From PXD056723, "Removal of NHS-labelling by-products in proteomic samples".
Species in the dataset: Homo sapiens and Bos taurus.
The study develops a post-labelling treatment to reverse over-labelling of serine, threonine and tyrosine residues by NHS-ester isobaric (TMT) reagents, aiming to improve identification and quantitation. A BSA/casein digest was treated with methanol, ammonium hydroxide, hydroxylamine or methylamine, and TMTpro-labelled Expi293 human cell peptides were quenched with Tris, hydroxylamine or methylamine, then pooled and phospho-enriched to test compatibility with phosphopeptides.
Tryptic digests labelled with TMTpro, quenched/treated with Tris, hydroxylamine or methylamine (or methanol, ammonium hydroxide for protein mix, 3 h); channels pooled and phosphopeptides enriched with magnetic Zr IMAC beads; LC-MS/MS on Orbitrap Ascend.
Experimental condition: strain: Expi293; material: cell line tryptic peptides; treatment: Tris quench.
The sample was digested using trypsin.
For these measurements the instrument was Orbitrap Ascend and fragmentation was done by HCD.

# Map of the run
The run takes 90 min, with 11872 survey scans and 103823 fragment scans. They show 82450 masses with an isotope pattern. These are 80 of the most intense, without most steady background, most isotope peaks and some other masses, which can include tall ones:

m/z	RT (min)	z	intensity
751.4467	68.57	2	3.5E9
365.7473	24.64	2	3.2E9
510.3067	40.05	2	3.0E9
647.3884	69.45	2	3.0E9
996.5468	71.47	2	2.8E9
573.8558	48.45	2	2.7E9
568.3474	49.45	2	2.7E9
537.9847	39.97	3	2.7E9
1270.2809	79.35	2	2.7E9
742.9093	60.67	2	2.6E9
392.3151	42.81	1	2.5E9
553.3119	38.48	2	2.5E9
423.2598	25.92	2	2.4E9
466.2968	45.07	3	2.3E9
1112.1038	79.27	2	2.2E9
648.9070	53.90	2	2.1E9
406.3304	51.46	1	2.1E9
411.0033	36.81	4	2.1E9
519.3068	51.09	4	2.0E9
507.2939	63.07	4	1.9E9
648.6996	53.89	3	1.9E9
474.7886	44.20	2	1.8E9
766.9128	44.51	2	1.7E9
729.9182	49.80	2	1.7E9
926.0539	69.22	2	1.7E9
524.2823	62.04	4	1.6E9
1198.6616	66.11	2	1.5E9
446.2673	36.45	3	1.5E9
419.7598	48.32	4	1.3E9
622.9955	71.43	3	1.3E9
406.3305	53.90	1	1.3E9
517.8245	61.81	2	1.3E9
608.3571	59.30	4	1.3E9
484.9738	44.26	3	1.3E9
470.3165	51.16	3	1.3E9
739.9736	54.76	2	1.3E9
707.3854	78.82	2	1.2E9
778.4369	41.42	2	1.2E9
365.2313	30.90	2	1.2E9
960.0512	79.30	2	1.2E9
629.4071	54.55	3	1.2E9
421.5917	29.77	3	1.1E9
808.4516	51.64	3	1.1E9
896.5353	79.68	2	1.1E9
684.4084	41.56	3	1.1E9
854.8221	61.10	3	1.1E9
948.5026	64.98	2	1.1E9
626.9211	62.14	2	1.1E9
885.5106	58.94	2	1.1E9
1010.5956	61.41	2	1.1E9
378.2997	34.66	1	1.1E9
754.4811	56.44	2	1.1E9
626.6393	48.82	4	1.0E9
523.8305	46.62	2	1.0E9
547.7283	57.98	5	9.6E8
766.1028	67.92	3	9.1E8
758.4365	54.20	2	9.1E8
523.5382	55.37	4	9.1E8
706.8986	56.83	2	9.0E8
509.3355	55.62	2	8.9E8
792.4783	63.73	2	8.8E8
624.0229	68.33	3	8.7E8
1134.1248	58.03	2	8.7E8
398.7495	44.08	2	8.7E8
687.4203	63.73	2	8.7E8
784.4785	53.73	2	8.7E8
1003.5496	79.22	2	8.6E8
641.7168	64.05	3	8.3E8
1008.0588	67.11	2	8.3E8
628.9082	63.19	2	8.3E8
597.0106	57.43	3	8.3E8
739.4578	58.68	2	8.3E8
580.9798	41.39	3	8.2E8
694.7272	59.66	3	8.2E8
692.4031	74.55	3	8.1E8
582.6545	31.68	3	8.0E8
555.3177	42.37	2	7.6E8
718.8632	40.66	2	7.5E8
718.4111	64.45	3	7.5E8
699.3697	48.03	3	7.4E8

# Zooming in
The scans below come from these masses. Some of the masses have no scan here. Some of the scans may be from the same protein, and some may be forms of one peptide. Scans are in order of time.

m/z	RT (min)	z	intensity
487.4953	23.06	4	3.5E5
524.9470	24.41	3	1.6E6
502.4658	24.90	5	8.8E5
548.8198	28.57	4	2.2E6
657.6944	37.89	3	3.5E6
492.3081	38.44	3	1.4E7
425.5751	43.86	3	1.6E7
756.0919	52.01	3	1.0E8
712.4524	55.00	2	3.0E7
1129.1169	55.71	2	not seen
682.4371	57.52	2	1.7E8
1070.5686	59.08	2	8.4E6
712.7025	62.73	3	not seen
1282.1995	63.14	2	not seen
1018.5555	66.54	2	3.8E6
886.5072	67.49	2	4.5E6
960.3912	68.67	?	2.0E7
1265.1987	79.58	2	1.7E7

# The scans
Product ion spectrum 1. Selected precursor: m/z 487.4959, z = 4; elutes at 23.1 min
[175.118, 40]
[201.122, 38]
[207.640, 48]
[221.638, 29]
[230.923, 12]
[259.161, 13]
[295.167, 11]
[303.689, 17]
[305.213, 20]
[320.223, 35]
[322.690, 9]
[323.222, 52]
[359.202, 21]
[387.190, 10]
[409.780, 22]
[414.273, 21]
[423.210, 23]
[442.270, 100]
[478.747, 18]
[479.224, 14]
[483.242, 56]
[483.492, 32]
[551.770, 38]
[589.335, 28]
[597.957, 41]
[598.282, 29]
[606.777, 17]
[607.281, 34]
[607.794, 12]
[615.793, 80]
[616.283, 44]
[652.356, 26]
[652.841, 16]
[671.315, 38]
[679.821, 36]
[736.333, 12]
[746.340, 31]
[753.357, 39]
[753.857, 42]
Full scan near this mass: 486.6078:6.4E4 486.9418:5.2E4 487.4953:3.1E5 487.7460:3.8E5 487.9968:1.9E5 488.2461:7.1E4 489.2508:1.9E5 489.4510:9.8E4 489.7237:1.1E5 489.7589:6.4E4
Hits: {"(+304.21)-HFQQQEQERQER": "near certain, 99%"}
Marked peaks: 175.118 (y_1), 221.638 (b_1++), 305.213 (cleaved tag), 359.202 (b_3++), 414.273 (a_1), 423.210 (y_6++), 442.270 (b_1), 478.747 (b_5-NH3++), 479.224 (y_7-NH3++), 483.242 (precursor-NH3++++), 483.492 (precursor-NH3++++ M+1), 551.770 (y_8++), 589.335 (b_2), 606.777 (y_9-H2O++), 607.281 (y_9-NH3++), 615.793 (y_9++), 671.315 (y_10-NH3++), 679.821 (y_10++), 753.357 (y_11++), 753.857 (y_11++ M+1)

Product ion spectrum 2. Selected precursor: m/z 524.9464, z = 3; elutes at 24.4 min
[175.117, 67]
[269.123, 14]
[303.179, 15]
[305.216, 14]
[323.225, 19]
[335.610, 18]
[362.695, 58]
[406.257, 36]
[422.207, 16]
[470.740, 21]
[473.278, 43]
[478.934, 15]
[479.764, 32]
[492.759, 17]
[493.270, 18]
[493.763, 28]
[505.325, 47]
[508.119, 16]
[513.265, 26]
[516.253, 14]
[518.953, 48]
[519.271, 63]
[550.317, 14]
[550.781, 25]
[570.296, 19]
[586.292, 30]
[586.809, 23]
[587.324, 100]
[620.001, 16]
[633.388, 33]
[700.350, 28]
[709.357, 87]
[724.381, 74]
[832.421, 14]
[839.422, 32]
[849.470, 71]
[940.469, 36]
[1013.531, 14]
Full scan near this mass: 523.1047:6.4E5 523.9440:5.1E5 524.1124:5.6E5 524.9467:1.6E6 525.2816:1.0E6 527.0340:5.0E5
Hits: {"(+304.21)-TVQTDHNAVQR": "near certain, 99%"}
Marked peaks: 175.117 (y_1), 303.179 (y_2), 305.216 (cleaved tag), 362.695 (y_6++), 406.257 (b_1), 470.740 (y_8++), 473.278 (y_4), 493.763 (b_6++), 505.325 (b_2), 518.953 (precursor-H2O+++), 519.271 (precursor-NH3+++), 550.781 (b_7++), 570.296 (y_5-NH3), 587.324 (y_5), 633.388 (b_3), 724.381 (y_6), 832.421 (b_5-NH3), 839.422 (y_7), 849.470 (b_5), 940.469 (y_8)

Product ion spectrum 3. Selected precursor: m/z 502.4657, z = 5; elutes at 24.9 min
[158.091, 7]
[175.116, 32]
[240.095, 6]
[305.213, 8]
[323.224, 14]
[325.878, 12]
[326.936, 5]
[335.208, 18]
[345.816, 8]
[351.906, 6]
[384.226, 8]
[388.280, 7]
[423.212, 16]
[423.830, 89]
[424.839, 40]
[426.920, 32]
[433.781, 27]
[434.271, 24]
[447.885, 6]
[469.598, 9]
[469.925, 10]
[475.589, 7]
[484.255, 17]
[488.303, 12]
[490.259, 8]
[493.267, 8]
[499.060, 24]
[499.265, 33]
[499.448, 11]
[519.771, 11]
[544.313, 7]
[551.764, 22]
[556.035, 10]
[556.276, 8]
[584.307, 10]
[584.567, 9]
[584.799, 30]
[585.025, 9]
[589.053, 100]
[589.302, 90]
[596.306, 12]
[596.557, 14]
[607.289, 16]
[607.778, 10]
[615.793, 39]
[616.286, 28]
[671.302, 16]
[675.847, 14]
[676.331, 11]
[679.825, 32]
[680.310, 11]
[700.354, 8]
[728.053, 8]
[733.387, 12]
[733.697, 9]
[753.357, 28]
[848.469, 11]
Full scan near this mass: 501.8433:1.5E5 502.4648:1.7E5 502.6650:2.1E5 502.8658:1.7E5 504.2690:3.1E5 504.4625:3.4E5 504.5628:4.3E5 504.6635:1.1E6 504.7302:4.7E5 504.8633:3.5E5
Compared with scan 1, the neutral mass is about 561.34 Da heavier. The peaks in common include that scan's y_1, y_6++, y_8++, y_9++, y_10++ and y_11++.
Hits: {"(+304.21)-EK(+304.21)HFQQQEQERQER": "near certain, 99%"}
Marked peaks: 158.091 (y_1-NH3), 175.116 (y_1), 305.213 (cleaved tag), 335.208 (b_3+++), 384.226 (b_4+++), 423.212 (y_6++), 426.920 (b_5+++), 433.781 (b_2++), 469.598 (b_6+++), 499.060 (precursor-NH3^5), 499.265 (precursor-NH3^5 M+1), 551.764 (y_8++), 607.289 (y_9-NH3++), 615.793 (y_9++), 671.302 (y_10-NH3++), 679.825 (y_10++), 753.357 (y_11++)

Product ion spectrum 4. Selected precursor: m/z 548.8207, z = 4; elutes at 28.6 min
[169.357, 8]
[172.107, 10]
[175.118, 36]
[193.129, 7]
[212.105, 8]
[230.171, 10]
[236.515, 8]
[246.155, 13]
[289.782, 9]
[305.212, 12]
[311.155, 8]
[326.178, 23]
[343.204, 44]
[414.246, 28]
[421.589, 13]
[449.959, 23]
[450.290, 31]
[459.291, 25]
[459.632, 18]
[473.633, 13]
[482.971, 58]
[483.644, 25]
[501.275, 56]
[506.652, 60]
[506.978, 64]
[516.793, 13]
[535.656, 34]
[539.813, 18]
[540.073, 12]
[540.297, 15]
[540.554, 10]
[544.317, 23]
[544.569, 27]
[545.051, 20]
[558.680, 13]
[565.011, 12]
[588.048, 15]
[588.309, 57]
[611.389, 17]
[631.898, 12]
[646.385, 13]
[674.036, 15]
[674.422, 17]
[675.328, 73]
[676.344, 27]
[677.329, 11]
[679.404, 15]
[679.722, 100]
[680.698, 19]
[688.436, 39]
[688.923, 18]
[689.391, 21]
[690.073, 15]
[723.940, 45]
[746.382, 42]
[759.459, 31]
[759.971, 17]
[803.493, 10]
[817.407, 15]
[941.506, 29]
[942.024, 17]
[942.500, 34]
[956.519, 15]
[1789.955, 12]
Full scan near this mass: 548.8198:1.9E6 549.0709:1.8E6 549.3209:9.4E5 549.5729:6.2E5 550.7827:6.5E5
Hits: {"(+304.21)-RK(+304.21)PASGGLAASSSAPAR": "near certain, 99%"}
Marked peaks: 172.107 (y_3++), 175.118 (y_1), 246.155 (y_2), 305.212 (cleaved tag), 326.178 (y_3-NH3), 343.204 (y_3), 414.246 (y_4), 459.291 (b_8+++), 482.971 (b_9+++), 501.275 (y_5), 506.652 (b_10+++), 535.656 (b_11+++), 544.317 (precursor-H2O++++), 544.569 (precursor-NH3++++), 588.309 (y_6), 631.898 (b_7++), 688.436 (b_8++), 746.382 (y_8), 759.459 (b_10++), 817.407 (y_9)

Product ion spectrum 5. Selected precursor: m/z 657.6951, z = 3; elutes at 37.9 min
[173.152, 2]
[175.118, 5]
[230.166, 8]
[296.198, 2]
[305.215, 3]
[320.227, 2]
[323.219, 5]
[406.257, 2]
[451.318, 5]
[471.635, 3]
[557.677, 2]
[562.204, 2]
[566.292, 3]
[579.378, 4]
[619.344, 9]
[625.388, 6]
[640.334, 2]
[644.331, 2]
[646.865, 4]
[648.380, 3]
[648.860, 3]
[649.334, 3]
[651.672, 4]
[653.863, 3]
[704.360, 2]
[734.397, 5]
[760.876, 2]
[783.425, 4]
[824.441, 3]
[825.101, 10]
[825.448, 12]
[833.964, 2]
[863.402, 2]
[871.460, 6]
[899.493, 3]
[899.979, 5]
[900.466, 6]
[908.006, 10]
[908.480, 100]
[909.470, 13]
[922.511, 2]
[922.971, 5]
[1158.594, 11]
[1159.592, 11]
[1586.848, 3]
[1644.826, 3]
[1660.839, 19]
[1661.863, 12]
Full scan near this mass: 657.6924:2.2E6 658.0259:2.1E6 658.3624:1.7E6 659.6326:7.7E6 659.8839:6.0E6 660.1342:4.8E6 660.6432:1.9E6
Hits: {"(+304.21)-TQAEEREMIQK(+304.21)": "very likely, 90%"}
Marked peaks: 305.215 (cleaved tag), 406.257 (b_1), 451.318 (y_1), 566.292 (b_7-NH3++), 579.378 (y_2), 619.344 (y_7++), 734.397 (b_4), 760.876 (b_10++), 783.425 (y_10++)

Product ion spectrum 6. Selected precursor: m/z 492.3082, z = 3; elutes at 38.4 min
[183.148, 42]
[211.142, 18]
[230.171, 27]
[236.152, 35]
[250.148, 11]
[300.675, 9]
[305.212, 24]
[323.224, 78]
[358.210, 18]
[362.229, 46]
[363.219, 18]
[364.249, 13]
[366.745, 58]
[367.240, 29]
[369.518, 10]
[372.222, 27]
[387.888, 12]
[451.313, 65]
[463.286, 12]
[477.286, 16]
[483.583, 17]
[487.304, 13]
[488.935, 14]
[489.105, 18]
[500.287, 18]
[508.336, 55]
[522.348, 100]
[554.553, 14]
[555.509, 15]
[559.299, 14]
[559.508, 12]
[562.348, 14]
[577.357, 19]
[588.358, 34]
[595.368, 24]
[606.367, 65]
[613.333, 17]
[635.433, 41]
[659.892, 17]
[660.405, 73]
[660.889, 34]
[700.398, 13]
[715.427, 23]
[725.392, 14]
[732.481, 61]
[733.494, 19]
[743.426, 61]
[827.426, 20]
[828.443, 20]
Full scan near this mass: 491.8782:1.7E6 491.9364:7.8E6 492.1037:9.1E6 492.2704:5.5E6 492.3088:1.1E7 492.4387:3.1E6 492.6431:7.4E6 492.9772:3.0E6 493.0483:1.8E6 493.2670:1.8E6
Hits: {"(+304.21)-VTTHPLAK(+304.21)": "near certain, 99%"}
Marked peaks: 305.212 (cleaved tag), 366.745 (y_4++), 372.222 (b_4++), 451.313 (y_1), 477.286 (b_6++), 522.348 (y_2), 588.358 (b_3-H2O), 606.367 (b_3), 635.433 (y_3), 715.427 (a_4), 732.481 (y_4), 743.426 (b_4)

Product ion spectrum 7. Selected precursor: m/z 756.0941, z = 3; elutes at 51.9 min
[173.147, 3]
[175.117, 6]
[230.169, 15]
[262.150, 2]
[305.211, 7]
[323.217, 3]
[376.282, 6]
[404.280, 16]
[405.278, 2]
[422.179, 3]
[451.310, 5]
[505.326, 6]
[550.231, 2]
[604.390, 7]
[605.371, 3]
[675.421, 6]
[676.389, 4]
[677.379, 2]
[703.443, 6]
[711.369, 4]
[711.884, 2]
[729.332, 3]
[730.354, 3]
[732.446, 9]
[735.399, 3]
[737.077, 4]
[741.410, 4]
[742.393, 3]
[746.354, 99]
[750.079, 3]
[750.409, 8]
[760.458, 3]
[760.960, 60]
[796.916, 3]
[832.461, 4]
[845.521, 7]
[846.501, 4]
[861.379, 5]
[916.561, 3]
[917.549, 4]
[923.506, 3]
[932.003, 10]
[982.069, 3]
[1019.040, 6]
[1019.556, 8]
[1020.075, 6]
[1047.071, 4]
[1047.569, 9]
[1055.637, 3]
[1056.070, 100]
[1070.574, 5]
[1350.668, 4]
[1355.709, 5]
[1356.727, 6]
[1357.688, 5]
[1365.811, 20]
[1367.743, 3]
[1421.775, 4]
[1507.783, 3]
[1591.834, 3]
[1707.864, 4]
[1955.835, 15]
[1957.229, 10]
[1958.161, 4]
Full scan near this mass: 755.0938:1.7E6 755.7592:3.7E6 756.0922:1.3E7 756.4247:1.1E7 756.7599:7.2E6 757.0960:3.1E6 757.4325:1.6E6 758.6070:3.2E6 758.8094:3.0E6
Hits: {"(+304.21)-VTVAGLAGK(+304.21)DPVQC(+57.02)SR": "near certain, 99%"}
Marked peaks: 175.117 (y_1), 262.150 (y_2), 305.211 (cleaved tag), 376.282 (a_1), 404.280 (b_1), 422.179 (y_3), 505.326 (b_2), 550.231 (y_4), 604.390 (b_3), 675.421 (b_4), 676.389 (int(AGK(+304.21)D)), 703.443 (b_9++), 711.369 (y_10++), 729.332 (y_6-NH3), 732.446 (b_5), 746.354 (y_6), 750.079 (precursor-H2O+++), 750.409 (precursor-NH3+++), 760.960 (b_10++), 845.521 (b_6), 861.379 (y_7), 916.561 (b_7), 923.506 (y_15-NH3++), 932.003 (y_15++), 1591.834 (y_12)

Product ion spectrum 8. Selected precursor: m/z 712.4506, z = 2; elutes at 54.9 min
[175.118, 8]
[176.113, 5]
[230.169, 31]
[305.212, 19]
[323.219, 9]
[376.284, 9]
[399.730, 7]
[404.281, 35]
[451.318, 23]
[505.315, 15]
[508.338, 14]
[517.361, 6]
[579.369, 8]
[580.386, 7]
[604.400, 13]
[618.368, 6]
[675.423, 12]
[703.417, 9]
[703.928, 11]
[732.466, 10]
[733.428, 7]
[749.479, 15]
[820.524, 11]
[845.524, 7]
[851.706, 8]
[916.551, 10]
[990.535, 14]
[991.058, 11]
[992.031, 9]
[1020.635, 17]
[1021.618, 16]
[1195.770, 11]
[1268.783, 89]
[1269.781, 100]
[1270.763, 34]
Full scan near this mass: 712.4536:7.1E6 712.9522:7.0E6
Compared with scan 7, the neutral mass is about 842.37 Da lighter. Shared peaks include scan 7's b_1, b_3 and b_4.
Hits: {"(+304.21)-VTVAGLAGK(+304.21)": "near certain, 99%"}
Marked peaks: 305.212 (cleaved tag), 376.284 (a_1), 404.281 (b_1), 451.318 (y_1), 508.338 (y_2), 579.369 (y_3), 604.400 (b_3), 675.423 (b_4), 732.466 (b_5), 749.479 (y_5), 820.524 (y_6), 1020.635 (y_8)

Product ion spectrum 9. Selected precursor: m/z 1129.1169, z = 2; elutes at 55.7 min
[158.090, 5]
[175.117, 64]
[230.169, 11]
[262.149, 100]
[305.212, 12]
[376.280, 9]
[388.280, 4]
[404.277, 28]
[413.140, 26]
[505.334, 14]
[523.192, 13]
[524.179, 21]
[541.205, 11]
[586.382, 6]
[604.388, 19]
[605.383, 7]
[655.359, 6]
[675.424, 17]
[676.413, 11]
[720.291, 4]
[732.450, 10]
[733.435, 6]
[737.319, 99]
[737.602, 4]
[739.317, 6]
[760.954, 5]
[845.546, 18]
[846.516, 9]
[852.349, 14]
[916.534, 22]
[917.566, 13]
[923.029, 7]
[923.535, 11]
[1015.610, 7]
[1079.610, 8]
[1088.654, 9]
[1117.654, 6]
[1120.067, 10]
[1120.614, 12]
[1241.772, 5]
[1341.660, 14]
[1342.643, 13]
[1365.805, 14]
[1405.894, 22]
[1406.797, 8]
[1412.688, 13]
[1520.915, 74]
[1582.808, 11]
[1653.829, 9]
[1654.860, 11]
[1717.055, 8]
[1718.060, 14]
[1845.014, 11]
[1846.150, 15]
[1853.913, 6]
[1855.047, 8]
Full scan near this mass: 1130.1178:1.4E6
Relative to scan 7, this peptide measures about 9.04 Da lighter. The peaks in common include scan 7's b_1, b_2, b_3, b_4, b_5, b_10++, y_1 and y_2. Shifted by that mass: scan 7's y_3 to 413.140, y_6 to 737.319, y_7 to 852.349, y_12 to 1582.808.
Hits: {"(+304.21)-VTVAGLAGK(+304.21)DPVQC(+47.98)SR": "very likely, 90%"}
Marked peaks: 158.090 (y_1-NH3), 175.117 (y_1), 262.149 (y_2), 305.212 (cleaved tag), 376.280 (a_1), 404.277 (b_1), 413.140 (y_3), 505.334 (b_2), 523.192 (y_4-H2O), 524.179 (y_4-NH3), 541.205 (y_4), 586.382 (b_3-H2O), 604.388 (b_3), 675.424 (b_4), 720.291 (y_6-NH3), 732.450 (b_5), 737.319 (y_6), 760.954 (b_10++), 845.546 (b_6), 852.349 (y_7), 1120.614 (precursor-NH3++), 1341.660 (y_9), 1405.894 (b_9), 1412.688 (y_10), 1520.915 (b_10), 1582.808 (y_12), 1653.829 (y_13), 1717.055 (b_12), 1718.060 (b_12 M+1)

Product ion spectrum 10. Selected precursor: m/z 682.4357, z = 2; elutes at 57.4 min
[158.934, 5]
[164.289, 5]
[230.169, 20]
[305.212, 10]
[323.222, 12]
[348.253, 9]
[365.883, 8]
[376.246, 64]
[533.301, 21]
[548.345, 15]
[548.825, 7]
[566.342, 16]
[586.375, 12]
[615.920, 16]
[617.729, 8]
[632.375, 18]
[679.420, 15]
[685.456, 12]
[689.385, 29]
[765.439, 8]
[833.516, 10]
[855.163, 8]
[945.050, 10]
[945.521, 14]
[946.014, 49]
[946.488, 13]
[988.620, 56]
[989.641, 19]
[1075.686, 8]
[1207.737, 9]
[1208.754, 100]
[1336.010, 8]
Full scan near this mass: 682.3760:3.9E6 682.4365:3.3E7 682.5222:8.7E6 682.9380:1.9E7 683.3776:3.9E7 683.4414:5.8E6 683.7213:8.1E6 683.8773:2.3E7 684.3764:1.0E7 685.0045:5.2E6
Hits: {"(+304.21)-APLVLK(+304.21)D": "likely, 65%"}
Marked peaks: 305.212 (cleaved tag), 348.253 (a_1), 376.246 (b_1), 548.345 (y_2-H2O), 566.342 (y_2), 586.375 (b_3), 615.920 (b_6++), 679.420 (y_3), 685.456 (b_4), 988.620 (y_6)

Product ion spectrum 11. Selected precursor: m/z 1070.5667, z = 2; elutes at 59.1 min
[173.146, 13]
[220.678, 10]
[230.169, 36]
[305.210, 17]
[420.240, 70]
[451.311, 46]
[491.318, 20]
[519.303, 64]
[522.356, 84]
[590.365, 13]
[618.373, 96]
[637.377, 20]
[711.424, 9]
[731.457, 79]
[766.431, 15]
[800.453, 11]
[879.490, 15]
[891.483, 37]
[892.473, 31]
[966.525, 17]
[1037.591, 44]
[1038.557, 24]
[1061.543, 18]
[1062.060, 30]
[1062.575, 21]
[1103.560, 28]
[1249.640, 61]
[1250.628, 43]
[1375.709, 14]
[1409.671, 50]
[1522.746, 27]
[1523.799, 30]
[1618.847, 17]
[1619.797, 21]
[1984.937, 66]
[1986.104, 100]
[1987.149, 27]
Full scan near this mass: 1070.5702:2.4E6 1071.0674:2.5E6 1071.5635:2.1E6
Hits: {"(+304.21)-DVVIC(+57.02)PDASLEDAK(+304.21)": "near certain, 99%"}
Marked peaks: 305.210 (cleaved tag), 420.240 (b_1), 451.311 (y_1), 491.318 (a_2), 519.303 (b_2), 522.356 (y_2), 590.365 (a_3), 618.373 (b_3), 637.377 (y_3), 731.457 (b_4), 766.431 (y_4), 879.490 (y_5), 891.483 (b_5), 966.525 (y_6), 1037.591 (y_7), 1061.543 (precursor-H2O++), 1062.060 (precursor-NH3++), 1103.560 (b_7), 1249.640 (y_9), 1409.671 (y_10), 1522.746 (y_11)

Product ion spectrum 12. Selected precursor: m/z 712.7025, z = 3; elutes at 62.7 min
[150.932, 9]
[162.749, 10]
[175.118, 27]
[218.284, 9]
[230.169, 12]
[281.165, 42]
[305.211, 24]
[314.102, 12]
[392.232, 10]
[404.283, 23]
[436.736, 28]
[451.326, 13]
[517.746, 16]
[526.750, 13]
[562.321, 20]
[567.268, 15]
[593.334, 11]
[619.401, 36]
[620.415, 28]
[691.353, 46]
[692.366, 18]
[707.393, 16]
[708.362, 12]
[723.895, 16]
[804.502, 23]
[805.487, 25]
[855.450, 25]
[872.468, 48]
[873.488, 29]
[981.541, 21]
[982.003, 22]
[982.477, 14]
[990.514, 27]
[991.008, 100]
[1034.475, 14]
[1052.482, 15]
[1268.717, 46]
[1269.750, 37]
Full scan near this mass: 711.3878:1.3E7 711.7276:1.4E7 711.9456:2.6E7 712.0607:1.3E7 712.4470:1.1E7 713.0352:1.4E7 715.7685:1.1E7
Hits: {"(+304.21)-GAEEMETVIPVDVMRR": "very likely, 90%"}
Marked peaks: 175.118 (y_1), 281.165 (y_4++), 305.211 (cleaved tag), 436.736 (y_7++), 562.321 (b_3), 593.334 (y_10++), 691.353 (b_4), 855.450 (y_7-NH3), 872.468 (y_7), 1034.475 (b_7-H2O), 1052.482 (b_7)

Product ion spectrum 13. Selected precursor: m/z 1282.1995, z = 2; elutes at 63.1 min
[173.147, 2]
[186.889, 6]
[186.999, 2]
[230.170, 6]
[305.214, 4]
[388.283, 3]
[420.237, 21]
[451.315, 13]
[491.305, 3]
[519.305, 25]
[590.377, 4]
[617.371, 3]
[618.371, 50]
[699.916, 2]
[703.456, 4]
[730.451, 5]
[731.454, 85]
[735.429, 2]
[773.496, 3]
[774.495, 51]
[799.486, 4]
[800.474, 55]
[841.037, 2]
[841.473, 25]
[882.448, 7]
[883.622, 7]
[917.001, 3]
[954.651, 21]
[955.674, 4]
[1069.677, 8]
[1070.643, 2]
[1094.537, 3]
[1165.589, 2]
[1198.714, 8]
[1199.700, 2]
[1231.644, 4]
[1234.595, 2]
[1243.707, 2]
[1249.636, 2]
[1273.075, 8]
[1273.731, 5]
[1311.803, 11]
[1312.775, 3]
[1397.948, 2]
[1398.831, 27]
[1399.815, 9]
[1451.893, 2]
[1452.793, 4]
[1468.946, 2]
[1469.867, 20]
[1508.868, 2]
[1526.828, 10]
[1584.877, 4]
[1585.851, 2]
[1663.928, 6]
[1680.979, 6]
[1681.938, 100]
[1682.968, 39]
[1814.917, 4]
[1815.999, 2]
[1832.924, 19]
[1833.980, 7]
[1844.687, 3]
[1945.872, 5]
Relative to scan 11, this peptide measures about 423.27 Da heavier. The peaks in common include scan 11's b_1, b_2, b_3, b_4 and y_1. Shifted by that mass: that scan's y_10 to 1832.924 (y_11 here).
Hits: {"(+304.21)-DVVIC(+47.98)PDASLEDAK(+304.21)K(+304.21)": "very likely, 90%"}
Marked peaks: 305.214 (cleaved tag), 420.237 (b_1), 451.315 (y_1), 491.305 (a_2), 519.305 (b_2), 590.377 (a_3), 618.371 (b_3), 699.916 (y_7++), 703.456 (a_4), 731.454 (b_4), 735.429 (y_8++), 841.473 (y_10++), 882.448 (b_5), 883.622 (y_2), 954.651 (y_3), 1069.677 (y_4), 1094.537 (b_7), 1198.714 (y_5), 1234.595 (b_9-H2O), 1311.803 (y_6), 1398.831 (y_7), 1469.867 (y_8), 1584.877 (y_9), 1663.928 (y_10-H2O), 1681.938 (y_10), 1814.917 (y_11-H2O), 1832.924 (y_11)

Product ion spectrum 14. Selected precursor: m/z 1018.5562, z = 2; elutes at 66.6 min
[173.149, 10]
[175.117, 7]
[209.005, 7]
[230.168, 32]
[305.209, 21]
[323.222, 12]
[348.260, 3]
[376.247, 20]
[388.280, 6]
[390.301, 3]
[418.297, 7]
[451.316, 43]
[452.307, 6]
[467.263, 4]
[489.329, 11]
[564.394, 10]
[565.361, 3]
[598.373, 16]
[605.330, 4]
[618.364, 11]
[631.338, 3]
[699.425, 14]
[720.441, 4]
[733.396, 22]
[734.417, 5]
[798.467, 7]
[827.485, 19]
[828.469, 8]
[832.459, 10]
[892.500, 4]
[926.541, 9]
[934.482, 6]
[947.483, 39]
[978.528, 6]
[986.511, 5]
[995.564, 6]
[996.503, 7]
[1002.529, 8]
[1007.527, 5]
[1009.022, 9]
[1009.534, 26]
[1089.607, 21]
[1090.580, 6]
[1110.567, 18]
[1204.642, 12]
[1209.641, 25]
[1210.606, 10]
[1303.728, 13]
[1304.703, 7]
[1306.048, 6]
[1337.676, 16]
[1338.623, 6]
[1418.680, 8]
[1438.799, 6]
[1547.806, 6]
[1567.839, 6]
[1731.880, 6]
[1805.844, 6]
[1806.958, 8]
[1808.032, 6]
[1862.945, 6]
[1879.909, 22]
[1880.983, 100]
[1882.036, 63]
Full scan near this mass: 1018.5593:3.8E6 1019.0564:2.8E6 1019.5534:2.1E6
Hits: {"(+304.21)-ALEDVDYVQTFK(+304.21)": "near certain, 99%"}
Marked peaks: 305.209 (cleaved tag), 348.260 (a_1), 376.247 (b_1), 451.316 (y_1), 489.329 (b_2), 598.373 (y_2), 618.364 (b_3), 699.425 (y_3), 733.396 (b_4), 827.485 (y_4), 832.459 (b_5), 926.541 (y_5), 947.483 (b_6), 1009.534 (precursor-H2O++), 1089.607 (y_6), 1110.567 (b_7), 1204.642 (y_7), 1209.641 (b_8), 1303.728 (y_8), 1337.676 (b_9), 1547.806 (y_10)

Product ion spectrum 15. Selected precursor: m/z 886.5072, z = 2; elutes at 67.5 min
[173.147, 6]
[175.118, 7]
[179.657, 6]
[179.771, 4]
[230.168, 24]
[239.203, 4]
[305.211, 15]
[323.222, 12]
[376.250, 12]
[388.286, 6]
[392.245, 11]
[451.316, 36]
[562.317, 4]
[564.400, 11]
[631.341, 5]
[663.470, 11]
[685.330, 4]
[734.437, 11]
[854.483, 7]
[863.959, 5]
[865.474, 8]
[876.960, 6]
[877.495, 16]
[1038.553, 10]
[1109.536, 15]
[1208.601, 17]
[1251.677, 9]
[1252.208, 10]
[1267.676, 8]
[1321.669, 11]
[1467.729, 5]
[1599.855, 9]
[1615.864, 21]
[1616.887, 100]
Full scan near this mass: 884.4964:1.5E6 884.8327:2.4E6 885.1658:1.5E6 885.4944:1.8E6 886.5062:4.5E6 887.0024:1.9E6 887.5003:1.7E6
Hits: {"(+304.21)-SLTQMEDVLK(+304.21)": "near certain, 99%"}
Marked peaks: 305.211 (cleaved tag), 392.245 (b_1), 451.316 (y_1), 564.400 (y_2), 663.470 (y_3), 734.437 (b_4), 865.474 (b_5), 877.495 (precursor-H2O++), 1109.536 (b_7), 1208.601 (b_8), 1267.676 (y_8), 1321.669 (b_9)

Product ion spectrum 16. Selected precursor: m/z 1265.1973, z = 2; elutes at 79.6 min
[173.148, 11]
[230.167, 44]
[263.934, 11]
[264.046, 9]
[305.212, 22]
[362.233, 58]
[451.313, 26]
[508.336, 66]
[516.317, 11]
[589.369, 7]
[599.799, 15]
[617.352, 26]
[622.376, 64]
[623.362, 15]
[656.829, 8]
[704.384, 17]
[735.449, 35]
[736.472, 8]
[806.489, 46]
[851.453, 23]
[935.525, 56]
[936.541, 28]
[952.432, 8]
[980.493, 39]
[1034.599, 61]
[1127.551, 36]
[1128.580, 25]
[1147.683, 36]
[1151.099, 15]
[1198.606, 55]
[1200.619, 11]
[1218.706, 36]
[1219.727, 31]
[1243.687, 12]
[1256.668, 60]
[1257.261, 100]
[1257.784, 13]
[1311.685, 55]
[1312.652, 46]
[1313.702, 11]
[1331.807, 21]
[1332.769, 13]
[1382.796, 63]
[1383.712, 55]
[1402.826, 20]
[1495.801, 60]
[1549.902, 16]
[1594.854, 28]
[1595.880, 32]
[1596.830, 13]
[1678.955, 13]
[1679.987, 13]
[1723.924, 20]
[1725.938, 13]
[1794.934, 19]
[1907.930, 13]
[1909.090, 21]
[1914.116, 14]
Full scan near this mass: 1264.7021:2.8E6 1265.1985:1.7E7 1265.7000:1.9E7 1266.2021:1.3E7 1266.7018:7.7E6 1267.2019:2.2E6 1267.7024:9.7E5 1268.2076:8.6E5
Hits: {"(+304.21)-GPGTSFEFALAIVEALNGK(+304.21)": "near certain, 99%"}
Marked peaks: 305.212 (cleaved tag), 362.233 (b_1), 451.313 (y_1), 508.336 (y_2), 516.317 (b_3), 617.352 (b_4), 622.376 (y_3), 704.384 (b_5), 735.449 (y_4), 806.489 (y_5), 851.453 (b_6), 935.525 (y_6), 980.493 (b_7), 1034.599 (y_7), 1127.551 (b_8), 1147.683 (y_8), 1198.606 (b_9), 1218.706 (y_9), 1256.668 (precursor-NH3++), 1311.685 (b_10), 1331.807 (y_10), 1402.826 (y_11), 1495.801 (b_12), 1549.902 (y_12), 1594.854 (b_13), 1678.955 (y_13), 1723.924 (b_14), 1794.934 (b_15)

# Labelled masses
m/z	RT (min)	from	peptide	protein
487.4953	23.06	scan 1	(+304.21)-HFQQQEQERQER	MAP7D1
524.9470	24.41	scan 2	(+304.21)-TVQTDHNAVQR	AP1G1
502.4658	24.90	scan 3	(+304.21)-EK(+304.21)HFQQQEQERQER	MAP7D1
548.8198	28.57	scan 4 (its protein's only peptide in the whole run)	(+304.21)-RK(+304.21)PASGGLAASSSAPAR	MSH3 (rests on one peptide)
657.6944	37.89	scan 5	(+304.21)-TQAEEREMIQK(+304.21)	AP1G1
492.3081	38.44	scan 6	(+304.21)-VTTHPLAK(+304.21)	PARK7
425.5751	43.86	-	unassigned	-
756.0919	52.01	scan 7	(+304.21)-VTVAGLAGK(+304.21)DPVQC(+57.02)SR	PARK7
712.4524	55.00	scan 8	(+304.21)-VTVAGLAGK(+304.21)	PARK7
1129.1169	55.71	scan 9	(+304.21)-VTVAGLAGK(+304.21)DPVQC(+47.98)SR	PARK7
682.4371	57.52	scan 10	(+304.21)-APLVLK(+304.21)D (uncertain)	PARK7, if the peptide is right
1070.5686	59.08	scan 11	(+304.21)-DVVIC(+57.02)PDASLEDAK(+304.21)	PARK7
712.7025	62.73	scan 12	(+304.21)-GAEEMETVIPVDVMRR	PARK7
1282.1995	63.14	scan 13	(+304.21)-DVVIC(+47.98)PDASLEDAK(+304.21)K(+304.21)	PARK7
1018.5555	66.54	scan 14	(+304.21)-ALEDVDYVQTFK(+304.21)	PPP4R3A
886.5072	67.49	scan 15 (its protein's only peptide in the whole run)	(+304.21)-SLTQMEDVLK(+304.21)	MIS18A (rests on one peptide)
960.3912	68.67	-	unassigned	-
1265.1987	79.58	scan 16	(+304.21)-GPGTSFEFALAIVEALNGK(+304.21)	PARK7

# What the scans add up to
- Scans 1 and 3: 2 peptides of MAP7 domain-containing protein 1 (MAP7D1, Q3KQU3). These scans cover residues 695-708 of its 841 residues.
- Scans 2 and 5: 2 peptides of AP-1 complex subunit gamma-1 (AP1G1, O43747). These scans cover residues 19-29 and 335-345 of its 822 residues.
- Scans 6, 7, 8, 9, 11, 12, 13 and 16: 7 peptides of Parkinson disease protein 7 (PARK7, Q99497). These scans cover residues 13-28, 33-63, 123-130 and 157-175 of its 189 residues. Scan 10 may belong here too.